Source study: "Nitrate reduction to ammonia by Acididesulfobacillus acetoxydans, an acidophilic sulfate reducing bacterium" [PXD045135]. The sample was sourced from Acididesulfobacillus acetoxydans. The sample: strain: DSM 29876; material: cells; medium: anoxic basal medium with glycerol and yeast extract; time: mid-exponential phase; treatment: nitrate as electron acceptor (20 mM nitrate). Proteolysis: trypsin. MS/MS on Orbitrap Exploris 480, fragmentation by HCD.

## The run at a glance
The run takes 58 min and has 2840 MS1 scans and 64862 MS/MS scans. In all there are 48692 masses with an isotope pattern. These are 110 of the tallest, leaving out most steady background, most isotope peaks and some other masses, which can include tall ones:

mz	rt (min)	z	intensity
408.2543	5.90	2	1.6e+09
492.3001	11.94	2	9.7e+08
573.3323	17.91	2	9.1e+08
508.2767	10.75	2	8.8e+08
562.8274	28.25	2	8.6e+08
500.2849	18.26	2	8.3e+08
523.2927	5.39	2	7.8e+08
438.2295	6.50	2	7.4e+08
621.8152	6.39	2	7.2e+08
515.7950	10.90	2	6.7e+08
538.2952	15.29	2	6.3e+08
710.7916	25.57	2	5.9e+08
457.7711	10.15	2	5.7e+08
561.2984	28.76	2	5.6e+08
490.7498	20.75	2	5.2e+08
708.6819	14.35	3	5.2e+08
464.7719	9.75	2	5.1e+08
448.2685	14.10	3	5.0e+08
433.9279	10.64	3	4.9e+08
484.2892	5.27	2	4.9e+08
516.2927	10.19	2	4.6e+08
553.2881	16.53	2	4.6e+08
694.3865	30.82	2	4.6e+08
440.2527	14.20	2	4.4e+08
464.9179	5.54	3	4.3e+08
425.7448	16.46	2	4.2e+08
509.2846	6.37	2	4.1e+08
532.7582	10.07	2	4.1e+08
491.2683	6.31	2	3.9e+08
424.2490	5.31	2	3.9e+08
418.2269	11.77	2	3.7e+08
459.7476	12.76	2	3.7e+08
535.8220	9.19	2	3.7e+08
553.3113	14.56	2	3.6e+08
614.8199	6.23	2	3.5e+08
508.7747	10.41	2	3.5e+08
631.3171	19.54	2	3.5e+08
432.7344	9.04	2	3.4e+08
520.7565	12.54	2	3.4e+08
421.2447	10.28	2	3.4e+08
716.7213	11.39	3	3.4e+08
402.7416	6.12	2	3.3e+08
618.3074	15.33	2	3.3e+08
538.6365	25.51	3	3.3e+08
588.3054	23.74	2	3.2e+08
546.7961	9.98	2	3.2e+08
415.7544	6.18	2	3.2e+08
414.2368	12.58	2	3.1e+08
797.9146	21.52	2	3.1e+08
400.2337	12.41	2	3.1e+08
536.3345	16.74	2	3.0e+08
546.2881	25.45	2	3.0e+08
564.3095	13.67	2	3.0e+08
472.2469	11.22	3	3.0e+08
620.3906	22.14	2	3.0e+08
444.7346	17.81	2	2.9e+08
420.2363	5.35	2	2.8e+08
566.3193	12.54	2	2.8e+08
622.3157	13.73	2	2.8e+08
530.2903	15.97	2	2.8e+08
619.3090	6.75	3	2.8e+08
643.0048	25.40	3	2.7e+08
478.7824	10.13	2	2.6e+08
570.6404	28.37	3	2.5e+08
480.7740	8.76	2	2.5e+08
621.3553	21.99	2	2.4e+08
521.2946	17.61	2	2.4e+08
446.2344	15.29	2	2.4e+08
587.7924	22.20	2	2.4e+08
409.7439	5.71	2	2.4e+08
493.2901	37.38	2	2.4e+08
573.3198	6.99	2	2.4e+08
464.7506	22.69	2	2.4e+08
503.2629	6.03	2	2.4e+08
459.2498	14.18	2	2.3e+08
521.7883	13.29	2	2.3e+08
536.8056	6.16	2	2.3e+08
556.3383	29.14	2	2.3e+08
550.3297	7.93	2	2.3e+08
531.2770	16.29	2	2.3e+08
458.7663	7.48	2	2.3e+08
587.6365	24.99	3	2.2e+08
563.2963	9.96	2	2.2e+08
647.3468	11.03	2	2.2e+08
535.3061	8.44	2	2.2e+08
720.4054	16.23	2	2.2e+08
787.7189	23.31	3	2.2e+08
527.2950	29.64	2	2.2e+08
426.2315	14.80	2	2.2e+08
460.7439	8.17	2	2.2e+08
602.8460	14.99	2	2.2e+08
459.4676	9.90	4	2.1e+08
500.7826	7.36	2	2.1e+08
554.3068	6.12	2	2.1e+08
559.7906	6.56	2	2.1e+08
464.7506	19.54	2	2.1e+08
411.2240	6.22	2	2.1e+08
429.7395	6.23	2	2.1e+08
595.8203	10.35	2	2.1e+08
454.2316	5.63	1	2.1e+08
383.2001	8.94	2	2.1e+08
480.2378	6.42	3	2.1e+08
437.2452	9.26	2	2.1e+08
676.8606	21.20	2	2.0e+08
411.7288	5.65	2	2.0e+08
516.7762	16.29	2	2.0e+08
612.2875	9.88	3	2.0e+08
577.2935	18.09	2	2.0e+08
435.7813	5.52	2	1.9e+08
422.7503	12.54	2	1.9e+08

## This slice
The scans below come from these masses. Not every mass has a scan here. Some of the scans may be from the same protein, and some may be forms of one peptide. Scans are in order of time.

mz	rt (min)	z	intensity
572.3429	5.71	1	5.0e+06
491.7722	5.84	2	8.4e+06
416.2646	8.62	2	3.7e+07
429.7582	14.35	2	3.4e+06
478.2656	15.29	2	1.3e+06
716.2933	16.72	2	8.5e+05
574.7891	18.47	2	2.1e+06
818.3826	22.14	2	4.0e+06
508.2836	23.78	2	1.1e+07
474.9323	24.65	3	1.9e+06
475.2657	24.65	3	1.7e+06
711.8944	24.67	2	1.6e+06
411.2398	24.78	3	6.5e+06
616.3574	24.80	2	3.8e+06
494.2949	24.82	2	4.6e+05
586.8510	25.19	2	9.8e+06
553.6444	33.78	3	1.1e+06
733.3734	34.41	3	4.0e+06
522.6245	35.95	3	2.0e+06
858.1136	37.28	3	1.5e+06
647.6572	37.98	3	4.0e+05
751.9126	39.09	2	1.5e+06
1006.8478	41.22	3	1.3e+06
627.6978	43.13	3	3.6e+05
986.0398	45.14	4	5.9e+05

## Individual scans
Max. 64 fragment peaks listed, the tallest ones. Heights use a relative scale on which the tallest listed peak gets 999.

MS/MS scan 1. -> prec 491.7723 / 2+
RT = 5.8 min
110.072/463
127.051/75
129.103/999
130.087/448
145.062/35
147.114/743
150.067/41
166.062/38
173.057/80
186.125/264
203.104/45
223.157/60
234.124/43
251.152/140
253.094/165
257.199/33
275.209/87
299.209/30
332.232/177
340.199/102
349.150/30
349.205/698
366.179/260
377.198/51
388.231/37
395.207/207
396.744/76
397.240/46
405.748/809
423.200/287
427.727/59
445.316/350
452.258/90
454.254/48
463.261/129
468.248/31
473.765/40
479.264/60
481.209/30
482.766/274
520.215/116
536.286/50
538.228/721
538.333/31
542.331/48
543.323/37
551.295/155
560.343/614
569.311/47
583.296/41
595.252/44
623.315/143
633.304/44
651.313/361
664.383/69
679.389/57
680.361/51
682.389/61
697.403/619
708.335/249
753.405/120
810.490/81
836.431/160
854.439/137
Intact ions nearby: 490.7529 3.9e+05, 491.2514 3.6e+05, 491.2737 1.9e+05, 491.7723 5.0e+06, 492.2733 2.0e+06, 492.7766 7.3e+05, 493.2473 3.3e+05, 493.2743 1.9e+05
Interpreted peaks: 147.114 y1 | 275.209 y2 | 332.232 y3 | 445.316 y4 | 560.343 y5 | 697.403 y6 | 349.205 y6²⁺ | 810.490 y7 | 405.748 y7²⁺ | 463.261 y8²⁺ | 173.057 b2 | 423.200 b4 | 538.228 b5 | 651.313 b6 | 708.335 b7 | 836.431 b8 | 129.103 y1-H2O | 130.087 y1-NH3 | 257.199 y2-H2O | 542.331 y5-H2O | 679.389 y6-H2O | 340.199 y6-H2O²⁺ | 396.744 y7-H2O²⁺ | 454.254 y8-H2O²⁺ | 520.215 b5-H2O | 633.304 b6-H2O | 145.062 a2 | 395.207 a4 | 623.315 a6 | 482.766 parent-H2O²⁺ | 186.125 GK internal | 223.157 LH-CO internal | 251.152 LH internal | 253.094 HD internal | 299.209 IGK internal | 366.179 DLH internal | 479.264 LHDI internal | 481.209 DLHD internal | 110.072 imm. H
Best candidate: GDLHDIGKK
Confidence: very strong, 99%
Other possibilities: none
Protein: Cobalamin (Vitamin B12)-binding domain protein (DEACI_1352, A0A8S0WN45)

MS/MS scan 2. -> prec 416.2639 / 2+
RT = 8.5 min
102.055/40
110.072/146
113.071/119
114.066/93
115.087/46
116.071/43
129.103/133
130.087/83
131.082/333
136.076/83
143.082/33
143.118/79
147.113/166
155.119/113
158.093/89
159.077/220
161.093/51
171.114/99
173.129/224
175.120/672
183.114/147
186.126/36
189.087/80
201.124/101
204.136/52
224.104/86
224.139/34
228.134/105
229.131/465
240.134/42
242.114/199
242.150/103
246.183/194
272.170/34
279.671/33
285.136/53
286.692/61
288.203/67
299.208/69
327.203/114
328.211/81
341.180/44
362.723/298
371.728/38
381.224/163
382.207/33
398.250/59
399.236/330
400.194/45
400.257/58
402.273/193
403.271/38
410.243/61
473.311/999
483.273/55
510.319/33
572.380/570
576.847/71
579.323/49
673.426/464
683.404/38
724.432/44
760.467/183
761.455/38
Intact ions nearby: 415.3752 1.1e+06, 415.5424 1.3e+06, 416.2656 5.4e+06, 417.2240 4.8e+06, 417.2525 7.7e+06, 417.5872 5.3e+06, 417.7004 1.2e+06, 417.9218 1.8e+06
Interpreted peaks: -
Best candidate: no confident match

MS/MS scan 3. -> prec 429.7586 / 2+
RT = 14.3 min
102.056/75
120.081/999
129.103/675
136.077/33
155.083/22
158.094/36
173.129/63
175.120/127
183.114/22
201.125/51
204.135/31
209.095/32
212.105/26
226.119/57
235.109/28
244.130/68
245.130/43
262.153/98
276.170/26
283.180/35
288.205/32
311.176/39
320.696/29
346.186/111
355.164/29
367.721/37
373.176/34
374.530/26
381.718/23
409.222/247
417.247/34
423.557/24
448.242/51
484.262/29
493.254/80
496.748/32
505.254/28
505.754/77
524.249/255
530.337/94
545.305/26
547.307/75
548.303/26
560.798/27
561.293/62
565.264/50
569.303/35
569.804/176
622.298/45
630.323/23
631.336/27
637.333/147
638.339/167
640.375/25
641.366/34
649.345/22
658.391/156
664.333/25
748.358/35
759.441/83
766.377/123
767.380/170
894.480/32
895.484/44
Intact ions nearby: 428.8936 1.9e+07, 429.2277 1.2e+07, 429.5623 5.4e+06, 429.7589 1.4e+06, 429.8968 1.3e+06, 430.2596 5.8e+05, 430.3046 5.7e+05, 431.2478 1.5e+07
Interpreted peaks: 175.120 y1 | 288.205 y2 | 417.247 y3 | 530.337 y4 | 658.391 y5 | 759.441 y6 | 201.125 b2 | 158.094 y1-NH3 | 640.375 y5-H2O | 641.366 y5-NH3 | 320.696 y5-H2O²⁺ | 183.114 b2-H2O | 311.176 b3-H2O | 173.129 a2 | 102.056 imm. E
Best candidate: VTQLELR
Confidence: very strong, 99%
Other possibilities: none
Protein: Bacterial regulatory proteins, tetR family (DEACI_1575, A0A8S0X5G6)
Another precursor seems to contribute: FKDKELDFSR [z=3] - 262.153 y2 | 276.170 b2 | 409.222 y3 | 524.249 y4 | 637.333 y5 | 766.377 y6 | 894.480 y7

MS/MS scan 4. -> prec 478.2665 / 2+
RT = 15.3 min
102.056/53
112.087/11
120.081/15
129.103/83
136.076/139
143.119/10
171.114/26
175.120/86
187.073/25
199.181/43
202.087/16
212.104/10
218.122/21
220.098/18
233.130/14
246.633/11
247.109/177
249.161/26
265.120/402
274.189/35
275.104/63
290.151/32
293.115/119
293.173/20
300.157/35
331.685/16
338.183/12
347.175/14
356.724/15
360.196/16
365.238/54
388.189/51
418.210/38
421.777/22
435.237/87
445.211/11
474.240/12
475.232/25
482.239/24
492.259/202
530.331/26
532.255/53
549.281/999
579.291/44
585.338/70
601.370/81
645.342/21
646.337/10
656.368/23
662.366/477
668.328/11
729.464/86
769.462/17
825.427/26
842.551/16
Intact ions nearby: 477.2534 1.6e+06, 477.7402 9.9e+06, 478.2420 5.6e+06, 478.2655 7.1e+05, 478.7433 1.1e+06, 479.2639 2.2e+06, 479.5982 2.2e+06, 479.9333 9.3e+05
Interpreted peaks: 175.120 y1 | 274.189 y2 | 585.338 y5 | 293.173 y5²⁺ | 769.462 y7 | 187.073 b2 | 300.157 b3 | 102.056 imm. E | 112.087 imm. R-NH3
Best candidate: GELAPVDVR
Confidence: strong, 90%
Other possibilities: none
Protein: Bacterial regulatory proteins, tetR family (DEACI_1575, A0A8S0X5G6)
Another precursor seems to contribute: EYLGGPYR [z=2] - 293.115 b2 | 338.183 y2 | 435.237 y3 | 492.259 y4 | 549.281 y5 | 662.366 y6 | 825.427 y7

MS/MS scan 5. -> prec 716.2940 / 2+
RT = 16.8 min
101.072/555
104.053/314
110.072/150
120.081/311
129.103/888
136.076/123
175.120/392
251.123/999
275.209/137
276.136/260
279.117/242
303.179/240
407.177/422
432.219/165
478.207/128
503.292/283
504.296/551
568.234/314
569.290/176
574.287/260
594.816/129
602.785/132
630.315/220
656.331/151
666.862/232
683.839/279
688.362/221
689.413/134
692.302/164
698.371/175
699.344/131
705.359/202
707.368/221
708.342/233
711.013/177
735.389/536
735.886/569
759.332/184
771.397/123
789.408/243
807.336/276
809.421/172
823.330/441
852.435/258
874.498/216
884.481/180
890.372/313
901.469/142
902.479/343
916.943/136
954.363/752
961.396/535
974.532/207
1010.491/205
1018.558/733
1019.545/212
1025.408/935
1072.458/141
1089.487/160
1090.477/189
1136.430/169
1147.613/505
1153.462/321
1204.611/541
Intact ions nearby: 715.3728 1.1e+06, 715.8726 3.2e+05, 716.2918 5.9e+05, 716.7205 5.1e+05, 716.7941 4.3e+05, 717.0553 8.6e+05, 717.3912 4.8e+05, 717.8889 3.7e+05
Interpreted peaks: 175.120 y1 | 303.179 y2 | 432.219 y3 | 692.302 y5 | 807.336 y6 | 954.363 y7 | 1025.408 y8 | 1153.462 y9 | 279.117 b2 | 407.177 b3 | 478.207 b4 | 890.372 y7-CH4SO | 1136.430 y9-NH3 | 568.234 y9-H2O²⁺ | 251.123 a2 | 101.072 imm. Q | 104.053 imm. M | 120.081 imm. F
Best candidate: MFQAM(ox)DEMEQR
Confidence: weak, 60%
Other possibilities: MFQAMDEM(ox)EQR - weak, 40%
Protein: Uncharacterized protein (DEACI_0170, A0A8S0W9T6)

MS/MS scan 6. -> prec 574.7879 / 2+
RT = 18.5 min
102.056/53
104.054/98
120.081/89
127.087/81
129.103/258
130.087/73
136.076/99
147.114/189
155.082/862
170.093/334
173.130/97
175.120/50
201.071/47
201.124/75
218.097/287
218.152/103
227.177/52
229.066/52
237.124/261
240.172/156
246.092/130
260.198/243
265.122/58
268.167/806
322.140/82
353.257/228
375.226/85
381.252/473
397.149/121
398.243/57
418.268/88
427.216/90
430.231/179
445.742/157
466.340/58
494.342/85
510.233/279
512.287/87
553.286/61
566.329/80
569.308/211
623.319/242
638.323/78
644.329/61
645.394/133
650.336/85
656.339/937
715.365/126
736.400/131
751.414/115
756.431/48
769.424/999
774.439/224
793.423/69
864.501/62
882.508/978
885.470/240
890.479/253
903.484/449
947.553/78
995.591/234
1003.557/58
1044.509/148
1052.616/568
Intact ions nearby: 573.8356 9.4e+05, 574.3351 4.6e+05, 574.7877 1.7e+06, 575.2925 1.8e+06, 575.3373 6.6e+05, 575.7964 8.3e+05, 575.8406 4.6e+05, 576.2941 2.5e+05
Interpreted peaks: 147.114 y1 | 218.152 y2 | 418.268 y4 | 645.394 y6 | 774.439 y7 | 903.484 y8 | 246.092 b2 | 129.103 y1-H2O | 130.087 y1-NH3 | 201.124 y2-NH3 | 756.431 y7-H2O | 885.470 y8-H2O | 229.066 b2-NH3 | 218.097 a2 | 102.056 imm. E | 104.054 imm. M
Best candidate: NMEENLSLAK
Confidence: very strong, 99%
Other possibilities: none
Protein: Bacterial regulatory proteins, tetR family (DEACI_1575, A0A8S0X5G6)
Another precursor seems to contribute: TYGLAVDPDAK [z=2] - 265.122 b2 | 322.140 b3 | 430.231 y4 | 644.329 y6 | 715.365 y7

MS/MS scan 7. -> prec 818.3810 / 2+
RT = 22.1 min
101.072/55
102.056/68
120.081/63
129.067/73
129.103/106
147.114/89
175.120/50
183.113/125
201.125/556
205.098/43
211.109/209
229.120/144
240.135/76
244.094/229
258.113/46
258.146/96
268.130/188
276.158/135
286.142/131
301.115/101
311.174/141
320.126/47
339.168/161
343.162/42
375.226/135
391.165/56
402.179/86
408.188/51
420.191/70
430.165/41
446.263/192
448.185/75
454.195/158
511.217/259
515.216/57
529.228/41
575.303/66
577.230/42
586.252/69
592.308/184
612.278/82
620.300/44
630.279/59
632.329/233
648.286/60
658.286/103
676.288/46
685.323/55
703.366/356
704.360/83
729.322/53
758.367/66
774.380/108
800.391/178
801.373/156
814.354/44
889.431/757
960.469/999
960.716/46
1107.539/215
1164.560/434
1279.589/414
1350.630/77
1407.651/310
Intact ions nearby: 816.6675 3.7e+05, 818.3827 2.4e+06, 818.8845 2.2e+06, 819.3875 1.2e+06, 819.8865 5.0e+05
Interpreted peaks: 147.114 y1 | 276.158 y2 | 375.226 y3 | 446.263 y4 | 575.303 y5 | 632.329 y6 | 703.366 y7 | 889.431 y9 | 960.469 y10 | 1107.539 y11 | 1164.560 y12 | 1279.589 y13 | 1350.630 y14 | 1407.651 y15 | 229.120 b2 | 286.142 b3 | 529.228 b6 | 129.103 y1-H2O | 800.391 y8-H2O | 801.373 y8-NH3 | 211.109 b2-H2O | 268.130 b3-H2O | 339.168 b4-H2O | 454.195 b5-H2O | 511.217 b6-H2O | 658.286 b7-H2O | 729.322 b8-H2O | 102.056 a1 | 201.125 a2 | 258.146 a3 | 101.072 GA-CO internal | 129.067 GA internal | 205.098 GF internal | 244.094 GAD internal | 301.115 GADG internal | 320.126 DGF internal | 343.162 VGAD internal | 391.165 ADGF internal | 120.081 imm. F
Best candidate: EVGADGFAADAGEAVEK
Confidence: very strong, 99%
Other possibilities: none
Protein: Cobalamin (Vitamin B12)-binding domain protein (DEACI_1352, A0A8S0WN45)

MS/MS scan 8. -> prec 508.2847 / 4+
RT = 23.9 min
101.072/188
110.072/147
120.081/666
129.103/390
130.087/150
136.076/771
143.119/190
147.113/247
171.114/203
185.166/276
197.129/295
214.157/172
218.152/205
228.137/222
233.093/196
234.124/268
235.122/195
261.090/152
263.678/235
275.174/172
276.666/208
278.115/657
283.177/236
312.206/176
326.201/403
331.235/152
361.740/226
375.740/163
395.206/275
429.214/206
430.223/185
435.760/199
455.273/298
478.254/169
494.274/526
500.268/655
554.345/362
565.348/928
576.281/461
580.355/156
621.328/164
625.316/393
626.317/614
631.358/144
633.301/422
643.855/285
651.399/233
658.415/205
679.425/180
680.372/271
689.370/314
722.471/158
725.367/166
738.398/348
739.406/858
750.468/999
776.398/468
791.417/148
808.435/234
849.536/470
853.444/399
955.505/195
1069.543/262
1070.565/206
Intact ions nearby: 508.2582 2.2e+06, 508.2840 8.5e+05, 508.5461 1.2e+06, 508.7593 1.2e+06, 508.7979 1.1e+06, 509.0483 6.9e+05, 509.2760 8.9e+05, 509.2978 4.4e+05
Interpreted peaks: -
Best candidate: no peptide assigned
Seems to contain ions of: VAQRVPVVINFQDPHLAK [z=4] - 147.113 y1 | 171.114 b2 | 218.152 y2 | 331.235 y3 | 455.273 b4 | 554.345 b5 | 565.348 y5 | 680.372 y6 | 808.435 y7 | 849.536 b8 | 955.505 y8 | 1069.543 y9

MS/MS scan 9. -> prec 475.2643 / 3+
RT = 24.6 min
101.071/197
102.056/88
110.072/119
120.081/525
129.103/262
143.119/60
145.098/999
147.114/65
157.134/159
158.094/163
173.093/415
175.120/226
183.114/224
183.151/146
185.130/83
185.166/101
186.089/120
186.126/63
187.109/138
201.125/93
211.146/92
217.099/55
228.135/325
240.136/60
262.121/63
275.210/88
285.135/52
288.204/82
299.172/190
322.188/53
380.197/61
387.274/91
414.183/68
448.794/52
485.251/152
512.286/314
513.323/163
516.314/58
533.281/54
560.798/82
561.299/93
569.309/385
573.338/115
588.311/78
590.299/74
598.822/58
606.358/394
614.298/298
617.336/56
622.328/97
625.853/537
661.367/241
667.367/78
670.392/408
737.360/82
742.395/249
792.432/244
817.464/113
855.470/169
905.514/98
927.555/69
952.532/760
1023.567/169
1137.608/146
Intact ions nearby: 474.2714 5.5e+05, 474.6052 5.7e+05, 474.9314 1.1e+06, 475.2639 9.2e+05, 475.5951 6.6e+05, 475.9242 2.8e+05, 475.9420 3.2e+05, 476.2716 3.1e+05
Interpreted peaks: 175.120 y1 | 322.188 y2 | 485.251 y3 | 614.298 y4 | 742.395 y5 | 855.470 y6 | 952.532 y7 | 1023.567 y8 | 512.286 y8²⁺ | 1137.608 y9 | 569.309 y9²⁺ | 625.853 y10²⁺ | 661.367 y11²⁺ | 173.093 b2 | 158.094 y1-NH3 | 560.798 y9-NH3²⁺ | 617.336 y10-NH3²⁺ | 145.098 a2 | 157.134 AI-CO internal | 183.151 PL-CO internal | 185.130 AI internal | 186.089 NA internal | 211.146 PL internal | 228.135 IN internal | 299.172 AIN internal | 102.056 imm. E | 120.081 imm. F | 561.299 y9-NH3²⁺ M+1
Best candidate: TAINAPLKEYFR with an M+1 precursor
Confidence: very strong, 99%
Other possibilities: none
Protein: Bacterial regulatory proteins, tetR family (DEACI_1575, A0A8S0X5G6)

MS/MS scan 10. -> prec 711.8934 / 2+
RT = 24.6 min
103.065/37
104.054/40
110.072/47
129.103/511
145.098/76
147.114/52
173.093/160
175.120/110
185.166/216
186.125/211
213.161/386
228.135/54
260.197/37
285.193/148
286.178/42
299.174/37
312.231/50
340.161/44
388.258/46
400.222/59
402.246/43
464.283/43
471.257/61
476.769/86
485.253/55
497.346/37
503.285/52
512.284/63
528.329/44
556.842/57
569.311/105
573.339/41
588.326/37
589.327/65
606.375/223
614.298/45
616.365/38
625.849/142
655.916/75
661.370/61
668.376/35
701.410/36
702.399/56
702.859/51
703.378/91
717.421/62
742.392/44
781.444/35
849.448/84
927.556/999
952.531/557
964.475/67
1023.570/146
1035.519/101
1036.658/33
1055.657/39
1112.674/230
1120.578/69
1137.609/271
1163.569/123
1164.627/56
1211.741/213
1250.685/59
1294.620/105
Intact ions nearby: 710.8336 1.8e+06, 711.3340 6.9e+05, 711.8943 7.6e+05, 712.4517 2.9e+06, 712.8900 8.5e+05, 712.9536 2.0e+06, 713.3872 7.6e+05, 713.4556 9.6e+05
Interpreted peaks: 175.120 y1 | 485.253 y3 | 614.298 y4 | 742.392 y5 | 952.531 y7 | 476.769 y7²⁺ | 1023.570 y8 | 512.284 y8²⁺ | 1137.609 y9 | 569.311 y9²⁺ | 1250.685 y10 | 625.849 y10²⁺ | 661.370 y11²⁺ | 173.093 b2 | 286.178 b3 | 400.222 b4 | 471.257 b5 | 503.285 y8-H2O²⁺ | 1120.578 y9-NH3 | 145.098 a2 | 703.378 parent-NH3²⁺ | 299.174 AIN internal
Best candidate: TAINAPLKEYFR
Confidence: very strong, 99%
Other possibilities: none
Protein: Bacterial regulatory proteins, tetR family (DEACI_1575, A0A8S0X5G6)
Another precursor seems to contribute: LVVGKPLTLDQLK [z=2] - 147.114 y1 | 213.161 b2 | 260.197 y2 | 312.231 b3 | 388.258 y3 | 497.346 b5 | 717.421 y6 | 927.556 y8 | 1055.657 y9 | 1112.674 y10 | 1211.741 y11

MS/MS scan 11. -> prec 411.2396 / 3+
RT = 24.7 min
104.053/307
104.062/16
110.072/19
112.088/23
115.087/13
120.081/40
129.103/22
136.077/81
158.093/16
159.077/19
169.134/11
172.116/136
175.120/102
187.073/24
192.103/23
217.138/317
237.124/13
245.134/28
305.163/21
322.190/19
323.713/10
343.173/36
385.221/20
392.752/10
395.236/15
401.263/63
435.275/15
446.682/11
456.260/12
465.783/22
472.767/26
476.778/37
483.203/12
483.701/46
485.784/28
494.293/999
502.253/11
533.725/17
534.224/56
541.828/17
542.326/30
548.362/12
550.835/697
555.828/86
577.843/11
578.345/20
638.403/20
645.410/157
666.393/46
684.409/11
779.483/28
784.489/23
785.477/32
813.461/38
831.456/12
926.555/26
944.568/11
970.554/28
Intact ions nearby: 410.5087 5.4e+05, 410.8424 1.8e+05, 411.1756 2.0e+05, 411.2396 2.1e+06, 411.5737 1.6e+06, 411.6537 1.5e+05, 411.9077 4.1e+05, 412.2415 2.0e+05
Interpreted peaks: 175.120 y1 | 322.190 y2 | 435.275 y3 | 548.362 y4 | 645.410 y5 | 401.263 y6²⁺ | 465.783 y7²⁺ | 494.293 y8²⁺ | 550.835 y9²⁺ | 245.134 b2 | 158.093 y1-NH3 | 305.163 y2-NH3 | 784.489 y6-NH3 | 392.752 y6-NH3²⁺ | 970.554 y8-NH3 | 485.784 y8-NH3²⁺ | 541.828 y9-H2O²⁺ | 542.326 y9-NH3²⁺ | 217.138 a2 | 159.077 GE-CO internal | 187.073 GE internal | 343.173 GER internal | 456.260 LGER internal | 104.053 imm. M | 112.088 imm. R-NH3 | 120.081 imm. F
Best candidate: MLGERPLLFR
Confidence: very strong, 99%
Other possibilities: none
Protein: Hydrolase, NUDIX (DEACI_0684, A0A8S0Y1W9)

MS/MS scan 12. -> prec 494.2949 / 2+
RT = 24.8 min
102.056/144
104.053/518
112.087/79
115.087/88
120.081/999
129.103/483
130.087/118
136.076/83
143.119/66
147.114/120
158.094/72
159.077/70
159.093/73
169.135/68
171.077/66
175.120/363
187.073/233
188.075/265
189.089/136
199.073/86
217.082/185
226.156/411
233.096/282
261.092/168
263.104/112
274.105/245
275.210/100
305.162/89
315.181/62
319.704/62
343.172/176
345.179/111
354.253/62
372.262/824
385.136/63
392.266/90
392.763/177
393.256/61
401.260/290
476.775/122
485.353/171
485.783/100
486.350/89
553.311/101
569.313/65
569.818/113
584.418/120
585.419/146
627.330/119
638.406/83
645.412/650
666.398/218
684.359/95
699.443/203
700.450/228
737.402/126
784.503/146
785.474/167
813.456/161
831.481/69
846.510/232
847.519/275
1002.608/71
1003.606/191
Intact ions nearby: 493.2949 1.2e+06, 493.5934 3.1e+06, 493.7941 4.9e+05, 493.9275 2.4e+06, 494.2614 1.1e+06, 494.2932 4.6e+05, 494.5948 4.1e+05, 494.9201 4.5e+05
Against scan 11, this peptide measures about 244.12 Da lighter. The peaks in common include scan 11's y1, y5 and y6²⁺.
Interpreted peaks: 175.120 y1 | 645.412 y5 | 401.260 y6²⁺ | 187.073 b2 | 343.172 b3 | 553.311 b5 | 666.398 b6 | 813.456 b7 | 158.094 y1-NH3 | 305.162 y2-NH3 | 159.077 a2 | 315.181 a3 | 638.406 a6 | 785.474 a7 | 485.783 parent-NH3²⁺ | 102.056 imm. E | 112.087 imm. R-NH3 | 120.081 imm. F
Best candidate: GERPLLFR
Confidence: very strong, 98%
Other possibilities: none
Protein: Hydrolase, NUDIX (DEACI_0684, A0A8S0Y1W9)

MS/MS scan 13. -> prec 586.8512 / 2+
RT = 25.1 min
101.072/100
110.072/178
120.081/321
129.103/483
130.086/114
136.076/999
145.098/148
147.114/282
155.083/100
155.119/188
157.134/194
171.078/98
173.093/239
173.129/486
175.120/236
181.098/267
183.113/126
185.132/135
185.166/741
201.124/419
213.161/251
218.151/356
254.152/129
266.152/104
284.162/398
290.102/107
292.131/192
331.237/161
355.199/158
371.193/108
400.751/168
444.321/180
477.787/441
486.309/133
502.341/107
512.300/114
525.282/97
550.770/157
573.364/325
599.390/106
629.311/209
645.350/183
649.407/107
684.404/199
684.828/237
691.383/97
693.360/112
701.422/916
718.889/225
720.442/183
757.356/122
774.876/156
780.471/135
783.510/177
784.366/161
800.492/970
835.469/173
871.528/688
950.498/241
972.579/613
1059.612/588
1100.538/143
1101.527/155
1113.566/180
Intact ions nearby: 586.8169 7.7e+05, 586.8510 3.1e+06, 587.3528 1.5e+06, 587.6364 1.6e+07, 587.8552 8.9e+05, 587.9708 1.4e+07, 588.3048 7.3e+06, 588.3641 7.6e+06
Interpreted peaks: 147.114 y1 | 218.151 y2 | 331.237 y3 | 444.321 y4 | 573.364 y5 | 701.422 y6 | 800.492 y7 | 400.751 y7²⁺ | 871.528 y8 | 972.579 y9 | 1059.612 y10 | 201.124 b2 | 129.103 y1-H2O | 130.086 y1-NH3 | 684.404 y6-NH3 | 477.787 y9-H2O²⁺ | 183.113 b2-H2O | 284.162 b3-H2O | 355.199 b4-H2O | 173.129 a2 | 145.098 TA-CO internal | 155.083 TA-H2O internal | 173.093 TA internal | 371.193 QEL internal | 101.072 imm. Q
Best candidate: LSTAVQELIAK
Confidence: very strong, 99%
Other possibilities: none
Protein: Pyridoxal 5'-phosphate synthase (DEACI_2119, A0A8S0X1T7)
Another precursor seems to contribute: LVYQGSYDDAFNKLK [z=3] - 213.161 b2 | 502.341 y4 | 649.407 y5 | 720.442 y6 | 835.469 y7 | 950.498 y8 | 1113.566 y9

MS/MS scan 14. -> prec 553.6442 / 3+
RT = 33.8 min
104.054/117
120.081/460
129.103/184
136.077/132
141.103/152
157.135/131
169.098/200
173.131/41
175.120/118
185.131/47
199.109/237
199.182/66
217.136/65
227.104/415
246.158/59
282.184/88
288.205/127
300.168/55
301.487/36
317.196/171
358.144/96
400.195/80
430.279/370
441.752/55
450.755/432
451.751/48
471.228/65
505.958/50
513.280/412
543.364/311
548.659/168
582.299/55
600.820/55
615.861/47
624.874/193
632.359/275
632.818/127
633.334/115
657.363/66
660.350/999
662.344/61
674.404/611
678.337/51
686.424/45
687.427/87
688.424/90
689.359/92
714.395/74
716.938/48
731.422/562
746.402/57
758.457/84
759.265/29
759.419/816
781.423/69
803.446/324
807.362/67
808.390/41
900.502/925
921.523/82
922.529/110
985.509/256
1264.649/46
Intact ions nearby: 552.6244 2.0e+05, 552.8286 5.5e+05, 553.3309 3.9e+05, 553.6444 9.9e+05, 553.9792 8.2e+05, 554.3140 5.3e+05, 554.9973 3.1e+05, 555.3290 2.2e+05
Interpreted peaks: 175.120 y1 | 246.158 y2 | 317.196 y3 | 430.279 y4 | 543.364 y5 | 674.404 y6 | 803.446 y7 | 900.502 y8 | 450.755 y8²⁺ | 400.195 b3 | 513.280 b4 | 660.350 b5 | 759.419 b6 | 985.509 b8 | 300.168 y3-NH3 | 441.752 y8-H2O²⁺ | 632.359 a5 | 731.422 a6 | 157.135 IA-CO internal | 185.131 IA internal | 199.109 PE-CO internal | 227.104 PE internal | 358.144 PEM internal | 471.228 PEML internal | 104.054 imm. M | 120.081 imm. F
Best candidate: RNEIFVPEMLIAAR
Confidence: very strong, 99%
Other possibilities: none
Protein: Cobalamin (Vitamin B12)-binding domain protein (DEACI_1352, A0A8S0WN45)

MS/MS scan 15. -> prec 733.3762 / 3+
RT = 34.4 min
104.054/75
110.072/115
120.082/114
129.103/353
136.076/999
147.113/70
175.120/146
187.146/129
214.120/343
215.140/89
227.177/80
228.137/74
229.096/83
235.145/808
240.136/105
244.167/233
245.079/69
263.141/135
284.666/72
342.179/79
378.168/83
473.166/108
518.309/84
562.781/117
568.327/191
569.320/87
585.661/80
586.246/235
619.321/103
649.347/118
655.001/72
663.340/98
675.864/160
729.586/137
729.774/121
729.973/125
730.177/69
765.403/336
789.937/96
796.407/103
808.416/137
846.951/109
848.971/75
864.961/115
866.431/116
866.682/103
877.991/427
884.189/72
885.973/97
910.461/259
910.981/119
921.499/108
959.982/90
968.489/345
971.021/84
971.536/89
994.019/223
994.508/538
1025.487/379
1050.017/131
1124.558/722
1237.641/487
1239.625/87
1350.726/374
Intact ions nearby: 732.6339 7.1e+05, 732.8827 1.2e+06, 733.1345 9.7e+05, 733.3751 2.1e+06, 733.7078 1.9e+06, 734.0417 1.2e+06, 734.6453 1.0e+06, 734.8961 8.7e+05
Interpreted peaks: 175.120 y1 | 518.309 y4 | 649.347 y5 | 796.407 y6 | 910.461 y7 | 1025.487 y8 | 1124.558 y9 | 562.781 y9²⁺ | 1237.641 y10 | 619.321 y10²⁺ | 1350.726 y11 | 675.864 y11²⁺ | 910.981 y15²⁺ | 968.489 y16²⁺ | 1050.017 y17²⁺ | 263.141 b2 | 378.168 b3 | 959.982 y16-NH3²⁺ | 235.145 a2 | 227.177 LL internal | 228.137 NL internal | 229.096 NN internal | 245.079 DE internal | 342.179 NNL internal | 473.166 DENN internal | 104.054 imm. M | 120.082 imm. F | 136.076 imm. Y
Best candidate: VYDENNLLIVDNFMNKTR
Confidence: very strong, 99%
Other possibilities: none
Protein: Pyridoxal 5'-phosphate synthase (DEACI_2119, A0A8S0X1T7)

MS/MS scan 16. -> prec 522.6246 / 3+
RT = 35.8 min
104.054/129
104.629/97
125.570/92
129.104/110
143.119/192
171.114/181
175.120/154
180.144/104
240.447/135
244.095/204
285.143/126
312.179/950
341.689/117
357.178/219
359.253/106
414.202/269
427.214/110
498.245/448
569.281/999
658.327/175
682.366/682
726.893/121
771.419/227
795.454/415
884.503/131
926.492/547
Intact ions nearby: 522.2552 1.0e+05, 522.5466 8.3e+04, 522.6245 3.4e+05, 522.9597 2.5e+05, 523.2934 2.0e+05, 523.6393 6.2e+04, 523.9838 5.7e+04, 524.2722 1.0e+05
Interpreted peaks: 175.120 y1 | 312.179 y2 | 427.214 y3 | 498.245 y4 | 569.281 y5 | 285.143 y5²⁺ | 682.366 y6 | 341.689 y6²⁺ | 795.454 y7 | 926.492 y8 | 726.893 y13²⁺ | 171.114 b2 | 771.419 b7 | 884.503 b8 | 143.119 a2 | 244.095 NE internal | 357.178 LNE internal | 414.202 GLNE internal | 104.054 imm. M
Best candidate: IGLNEIMLLAADHR
Confidence: very strong, 99%
Other possibilities: none
Protein: Uncharacterized protein (DEACI_0170, A0A8S0W9T6)

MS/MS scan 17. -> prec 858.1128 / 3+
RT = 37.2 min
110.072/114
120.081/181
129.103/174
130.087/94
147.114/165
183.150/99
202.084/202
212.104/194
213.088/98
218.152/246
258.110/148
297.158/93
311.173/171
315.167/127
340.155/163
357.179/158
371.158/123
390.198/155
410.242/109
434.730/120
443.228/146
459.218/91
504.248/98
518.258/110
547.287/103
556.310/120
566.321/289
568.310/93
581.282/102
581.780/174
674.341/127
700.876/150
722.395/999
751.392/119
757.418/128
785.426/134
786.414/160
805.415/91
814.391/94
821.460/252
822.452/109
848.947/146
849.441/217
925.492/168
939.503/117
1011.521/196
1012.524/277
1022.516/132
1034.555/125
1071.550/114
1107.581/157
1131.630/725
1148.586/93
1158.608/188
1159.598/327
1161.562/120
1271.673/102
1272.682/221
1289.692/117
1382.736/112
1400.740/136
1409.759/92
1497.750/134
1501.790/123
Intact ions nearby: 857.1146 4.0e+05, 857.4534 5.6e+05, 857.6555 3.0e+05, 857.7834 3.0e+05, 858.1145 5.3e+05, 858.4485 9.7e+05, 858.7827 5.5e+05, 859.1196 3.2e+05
Interpreted peaks: 147.114 y1 | 722.395 y6 | 821.460 y7 | 1131.630 y10 | 566.321 y10²⁺ | 1289.692 y12 | 1501.790 y14 | 751.392 y14²⁺ | 258.110 b2 | 357.179 b3 | 504.248 b4 | 785.426 b7 | 1071.550 b10 | 129.103 y1-H2O | 130.087 y1-NH3 | 1271.673 y12-H2O | 1272.682 y12-NH3 | 340.155 b3-NH3 | 939.503 b9-H2O | 212.104 NP internal | 213.088 PD internal | 311.173 PNV internal | 371.158 PDGT internal | 410.242 PNVV internal | 568.310 PIATAN internal | 120.081 imm. F
Best candidate: QEVFPIATANPDGTPNVVPMTFVK
Confidence: strong, 90%
Other possibilities: none
Protein: Pyridoxal 5'-phosphate synthase (DEACI_2119, A0A8S0X1T7)

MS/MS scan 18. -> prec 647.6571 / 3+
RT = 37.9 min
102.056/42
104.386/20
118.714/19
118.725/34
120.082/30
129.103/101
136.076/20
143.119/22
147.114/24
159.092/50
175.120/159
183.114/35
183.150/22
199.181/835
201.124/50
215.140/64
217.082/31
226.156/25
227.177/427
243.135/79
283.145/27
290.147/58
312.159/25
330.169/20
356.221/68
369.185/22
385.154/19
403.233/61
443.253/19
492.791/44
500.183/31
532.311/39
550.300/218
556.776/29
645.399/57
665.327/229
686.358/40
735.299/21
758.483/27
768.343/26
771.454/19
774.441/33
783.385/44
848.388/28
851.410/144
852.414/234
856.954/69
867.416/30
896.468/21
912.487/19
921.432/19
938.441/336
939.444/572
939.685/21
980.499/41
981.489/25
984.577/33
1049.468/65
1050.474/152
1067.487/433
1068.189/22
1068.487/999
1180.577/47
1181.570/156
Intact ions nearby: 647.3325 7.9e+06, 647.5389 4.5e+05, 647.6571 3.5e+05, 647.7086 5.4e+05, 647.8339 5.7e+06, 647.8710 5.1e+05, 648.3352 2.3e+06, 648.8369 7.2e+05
Relative to scan 15, this peptide measures about 257.16 Da lighter. Shifted by that mass, divided by the ion's charge: that scan's y8 to 768.343 (y6 here), y9 to 867.416 (y7 here), y10 to 980.499 (y8 here), y17²⁺ to 921.432 (y15²⁺ here).
Interpreted peaks: 147.114 y1 | 768.343 y6 | 867.416 y7 | 980.499 y8 | 921.432 y15²⁺ | 735.299 b6 | 848.388 b7 | 129.103 y1-H2O | 102.056 imm. E | 120.082 imm. F | 136.076 imm. Y
Best candidate: VYDENNLLIVDNFMNK
Confidence: strong, 90%
Other possibilities: none
Protein: Pyridoxal 5'-phosphate synthase (DEACI_2119, A0A8S0X1T7)
Another precursor seems to contribute: LLESWDFLDR [z=2] - 175.120 y1 | 227.177 b2 | 290.147 y2 | 356.221 b3 | 403.233 y3 | 443.253 b4 | 550.300 y4 | 851.410 y6 | 938.441 y7 | 1067.487 y8 | 1180.577 y9

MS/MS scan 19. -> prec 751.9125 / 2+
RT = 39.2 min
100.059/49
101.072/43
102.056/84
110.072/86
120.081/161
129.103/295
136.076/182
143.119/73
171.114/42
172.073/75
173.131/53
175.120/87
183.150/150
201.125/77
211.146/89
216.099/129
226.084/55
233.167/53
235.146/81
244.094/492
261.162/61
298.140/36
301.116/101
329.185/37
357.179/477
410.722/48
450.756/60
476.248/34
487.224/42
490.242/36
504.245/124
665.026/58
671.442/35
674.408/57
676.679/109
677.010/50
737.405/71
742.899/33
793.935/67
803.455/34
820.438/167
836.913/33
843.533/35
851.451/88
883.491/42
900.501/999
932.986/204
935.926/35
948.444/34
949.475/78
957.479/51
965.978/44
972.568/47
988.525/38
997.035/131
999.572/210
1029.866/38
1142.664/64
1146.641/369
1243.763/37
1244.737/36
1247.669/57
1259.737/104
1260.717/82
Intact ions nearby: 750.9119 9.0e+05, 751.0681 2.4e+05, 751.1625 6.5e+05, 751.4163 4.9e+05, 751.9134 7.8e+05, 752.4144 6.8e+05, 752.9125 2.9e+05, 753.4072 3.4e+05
Against scan 14, the neutral mass is about 156.10 Da lighter. Recurring here: that scan's y1, y6, y7, y8 and y8²⁺. Moved by the same mass: scan 14's b3 to 244.094 (b2 here), b4 to 357.179 (b3 here), b5 to 504.245 (b4 here).
Interpreted peaks: 175.120 y1 | 674.408 y6 | 803.455 y7 | 900.501 y8 | 450.756 y8²⁺ | 999.572 y9 | 1146.641 y10 | 1259.737 y11 | 244.094 b2 | 357.179 b3 | 504.245 b4 | 226.084 b2-H2O | 487.224 b4-NH3 | 216.099 a2 | 329.185 a3 | 742.899 parent-H2O²⁺ | 233.167 IF-CO internal | 261.162 IF internal | 102.056 imm. E | 120.081 imm. F
Best candidate: NEIFVPEMLIAAR
Confidence: very strong, 99%
Other possibilities: none
Protein: Cobalamin (Vitamin B12)-binding domain protein (DEACI_1352, A0A8S0WN45)

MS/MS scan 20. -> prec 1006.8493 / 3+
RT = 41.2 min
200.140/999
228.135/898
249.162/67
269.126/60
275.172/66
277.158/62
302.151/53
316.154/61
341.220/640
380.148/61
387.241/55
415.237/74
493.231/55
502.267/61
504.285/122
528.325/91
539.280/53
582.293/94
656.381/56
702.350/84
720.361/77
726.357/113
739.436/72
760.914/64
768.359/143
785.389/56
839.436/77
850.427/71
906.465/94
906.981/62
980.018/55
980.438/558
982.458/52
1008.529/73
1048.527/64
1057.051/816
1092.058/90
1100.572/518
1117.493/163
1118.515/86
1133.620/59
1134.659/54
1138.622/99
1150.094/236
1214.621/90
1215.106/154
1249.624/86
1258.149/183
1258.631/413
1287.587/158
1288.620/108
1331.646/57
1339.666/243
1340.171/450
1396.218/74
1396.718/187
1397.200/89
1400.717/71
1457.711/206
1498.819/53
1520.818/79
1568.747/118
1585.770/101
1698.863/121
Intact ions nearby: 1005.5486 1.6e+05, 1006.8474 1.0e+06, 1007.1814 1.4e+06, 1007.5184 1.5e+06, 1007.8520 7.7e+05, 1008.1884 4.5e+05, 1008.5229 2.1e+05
Interpreted peaks: 275.172 y3 | 582.293 y6 | 768.359 y8 | 980.438 y10 | 1117.493 y11 | 1287.587 y13 | 1457.711 y15 | 1585.770 y16 | 1698.863 y17 | 980.018 y19²⁺ | 1008.529 y20²⁺ | 1057.051 y21²⁺ | 1100.572 y22²⁺ | 1150.094 y23²⁺ | 1214.621 y24²⁺ | 1258.149 y25²⁺ | 1339.666 y26²⁺ | 1396.218 y27²⁺ | 228.135 b2 | 341.220 b3 | 504.285 b4 | 720.361 b6 | 906.465 b8 | 1568.747 y16-NH3 | 1048.527 y21-NH3²⁺ | 1092.058 y22-NH3²⁺ | 1249.624 y25-NH3²⁺ | 702.350 b6-H2O | 200.140 a2 | 249.162 IY-CO internal | 277.158 IY internal | 302.151 PGF internal | 316.154 SEV internal | 380.148 YSE internal | 415.237 PGFL internal | 493.231 IYSE internal | 528.325 PGFLI internal | 656.381 PGFLIQ internal | 1340.171 y26²⁺ M+1 | 1396.718 y27²⁺ M+1
Best candidate: NIIYSEVSPGFLIQGLGLHPDGESGYAGK
Confidence: very strong, 99%
Other possibilities: none
Protein: Uncharacterized protein (DEACI_0170, A0A8S0W9T6)

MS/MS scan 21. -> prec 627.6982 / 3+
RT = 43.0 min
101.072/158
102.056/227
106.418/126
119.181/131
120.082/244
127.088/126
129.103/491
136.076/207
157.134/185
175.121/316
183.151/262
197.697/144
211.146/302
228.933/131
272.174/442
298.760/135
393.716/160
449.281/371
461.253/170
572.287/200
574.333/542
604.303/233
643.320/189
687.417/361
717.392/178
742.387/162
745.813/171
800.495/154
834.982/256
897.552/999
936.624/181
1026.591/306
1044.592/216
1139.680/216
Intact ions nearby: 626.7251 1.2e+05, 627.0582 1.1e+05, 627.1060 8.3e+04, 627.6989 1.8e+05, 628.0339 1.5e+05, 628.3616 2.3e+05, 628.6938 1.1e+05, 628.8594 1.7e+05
Interpreted peaks: 175.121 y1 | 461.253 y4 | 574.333 y5 | 687.417 y6 | 800.495 y7 | 897.552 y8 | 449.281 y8²⁺ | 1026.591 y9 | 1139.680 y10 | 572.287 b6 | 643.320 b7 | 742.387 b8 | 183.151 PL-CO internal | 211.146 PL internal | 101.072 imm. Q | 102.056 imm. E
Best candidate: AMQAGLAVLEPLILQTGR
Confidence: very strong, 99%
Other possibilities: none
Protein: Cobalamin (Vitamin B12)-binding domain protein (DEACI_1352, A0A8S0WN45)

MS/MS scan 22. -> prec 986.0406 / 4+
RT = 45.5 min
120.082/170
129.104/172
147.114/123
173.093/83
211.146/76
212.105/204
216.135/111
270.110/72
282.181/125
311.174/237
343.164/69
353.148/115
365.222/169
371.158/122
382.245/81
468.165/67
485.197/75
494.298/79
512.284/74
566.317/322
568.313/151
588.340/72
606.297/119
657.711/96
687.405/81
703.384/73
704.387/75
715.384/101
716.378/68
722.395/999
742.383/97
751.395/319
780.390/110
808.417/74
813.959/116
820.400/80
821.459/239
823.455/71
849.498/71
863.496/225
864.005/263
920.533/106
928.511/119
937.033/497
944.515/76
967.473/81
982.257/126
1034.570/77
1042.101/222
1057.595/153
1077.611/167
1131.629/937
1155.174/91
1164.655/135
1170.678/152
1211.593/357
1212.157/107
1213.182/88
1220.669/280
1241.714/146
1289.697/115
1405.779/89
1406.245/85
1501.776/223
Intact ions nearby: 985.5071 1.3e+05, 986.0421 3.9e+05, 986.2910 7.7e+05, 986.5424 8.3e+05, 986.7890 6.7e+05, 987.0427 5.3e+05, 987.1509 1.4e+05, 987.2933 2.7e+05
Compared with scan 17, the neutral mass is about 1368.82 Da heavier. Recurring here: that scan's y1, y6, y7, y10, y10²⁺, y12, y14 and y14²⁺.
Interpreted peaks: 147.114 y1 | 494.298 y4 | 722.395 y6 | 821.459 y7 | 920.533 y8 | 1034.570 y9 | 1131.629 y10 | 566.317 y10²⁺ | 1289.697 y12 | 1501.776 y14 | 751.395 y14²⁺ | 808.417 y15²⁺ | 216.135 b2 | 588.340 b6 | 687.405 b7 | 944.515 b9 | 1057.595 b10 | 1170.678 b11 | 1241.714 b12 | 813.959 b15²⁺ | 863.496 b16²⁺ | 937.033 b17²⁺ | 1042.101 b19²⁺ | 1077.611 b20²⁺ | 1220.669 b23²⁺ | 129.104 y1-H2O | 704.387 y6-H2O | 742.383 y14-H2O²⁺ | 928.511 b17-NH3²⁺ | 1212.157 b23-NH3²⁺ | 173.093 TA internal | 211.146 PI internal | 212.105 NP internal | 270.110 PDG internal | 282.181 PIA internal | 311.174 PNV internal | 371.158 PDGT internal | 568.313 PIATAN internal | 120.082 imm. F | 864.005 b16²⁺ M+1
Best candidate: SKLSTAVQELIAKQEVFPIATANPDGTPNVVPMTFVK
Confidence: very strong, 99%
Other possibilities: none
Protein: Pyridoxal 5'-phosphate synthase (DEACI_2119, A0A8S0X1T7)

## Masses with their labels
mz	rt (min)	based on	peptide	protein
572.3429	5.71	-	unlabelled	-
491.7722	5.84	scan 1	GDLHDIGKK	Cobalamin (Vitamin B12)-binding domain protein (A0A8S0WN45)
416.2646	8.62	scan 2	unlabelled	-
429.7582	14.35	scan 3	VTQLELR	Bacterial regulatory proteins, tetR family (A0A8S0X5G6)
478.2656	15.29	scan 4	GELAPVDVR	Bacterial regulatory proteins, tetR family (A0A8S0X5G6)
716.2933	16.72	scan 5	MFQAM(ox)DEMEQR (site uncertain)	Uncharacterized protein (A0A8S0W9T6)
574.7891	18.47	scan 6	NMEENLSLAK	Bacterial regulatory proteins, tetR family (A0A8S0X5G6)
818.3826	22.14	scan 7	EVGADGFAADAGEAVEK	Cobalamin (Vitamin B12)-binding domain protein (A0A8S0WN45)
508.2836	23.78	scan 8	unlabelled	-
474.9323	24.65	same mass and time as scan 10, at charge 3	TAINAPLKEYFR	Bacterial regulatory proteins, tetR family (A0A8S0X5G6)
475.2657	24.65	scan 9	TAINAPLKEYFR with an M+1 precursor	Bacterial regulatory proteins, tetR family (A0A8S0X5G6)
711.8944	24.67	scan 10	TAINAPLKEYFR	Bacterial regulatory proteins, tetR family (A0A8S0X5G6)
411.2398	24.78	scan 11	MLGERPLLFR	Hydrolase, NUDIX (A0A8S0Y1W9)
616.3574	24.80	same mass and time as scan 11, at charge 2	MLGERPLLFR	Hydrolase, NUDIX (A0A8S0Y1W9)
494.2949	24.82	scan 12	GERPLLFR	Hydrolase, NUDIX (A0A8S0Y1W9)
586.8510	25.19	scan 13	LSTAVQELIAK	Pyridoxal 5'-phosphate synthase (A0A8S0X1T7)
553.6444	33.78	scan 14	RNEIFVPEMLIAAR	Cobalamin (Vitamin B12)-binding domain protein (A0A8S0WN45)
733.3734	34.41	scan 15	VYDENNLLIVDNFMNKTR	Pyridoxal 5'-phosphate synthase (A0A8S0X1T7)
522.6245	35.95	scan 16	IGLNEIMLLAADHR	Uncharacterized protein (A0A8S0W9T6)
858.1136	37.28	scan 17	QEVFPIATANPDGTPNVVPMTFVK	Pyridoxal 5'-phosphate synthase (A0A8S0X1T7)
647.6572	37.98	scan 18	VYDENNLLIVDNFMNK	Pyridoxal 5'-phosphate synthase (A0A8S0X1T7)
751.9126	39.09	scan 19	NEIFVPEMLIAAR	Cobalamin (Vitamin B12)-binding domain protein (A0A8S0WN45)
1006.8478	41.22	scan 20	NIIYSEVSPGFLIQGLGLHPDGESGYAGK	Uncharacterized protein (A0A8S0W9T6)
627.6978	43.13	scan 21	AMQAGLAVLEPLILQTGR	Cobalamin (Vitamin B12)-binding domain protein (A0A8S0WN45)
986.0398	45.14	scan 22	SKLSTAVQELIAKQEVFPIATANPDGTPNVVPMTFVK	Pyridoxal 5'-phosphate synthase (A0A8S0X1T7)

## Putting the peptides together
- Scans 1, 7, 14, 19 and 21: 5 peptides of Cobalamin (Vitamin B12)-binding domain protein (DEACI_1352, A0A8S0WN45). These scans cover residues 53-84, 97-105 and 187-203 of its 209 residues.
- Scans 3, 4, 6, 9 and 10: 4 peptides of Bacterial regulatory proteins, tetR family (DEACI_1575, A0A8S0X5G6). These scans cover residues 96-112, 120-131 and 144-152 of its 227 residues.
- Scans 5, 16 and 20: 3 peptides of Uncharacterized protein (DEACI_0170, A0A8S0W9T6). These scans cover residues 3-45 and 84-94 of its 156 residues.
- Scans 11 and 12: 2 peptides of Hydrolase, NUDIX (DEACI_0684, A0A8S0Y1W9). These scans cover residues 182-191 of its 198 residues.
- Scans 13, 15, 17, 18 and 22: 5 peptides of Pyridoxal 5'-phosphate synthase (DEACI_2119, A0A8S0X1T7). These scans cover residues 2-56 of its 133 residues.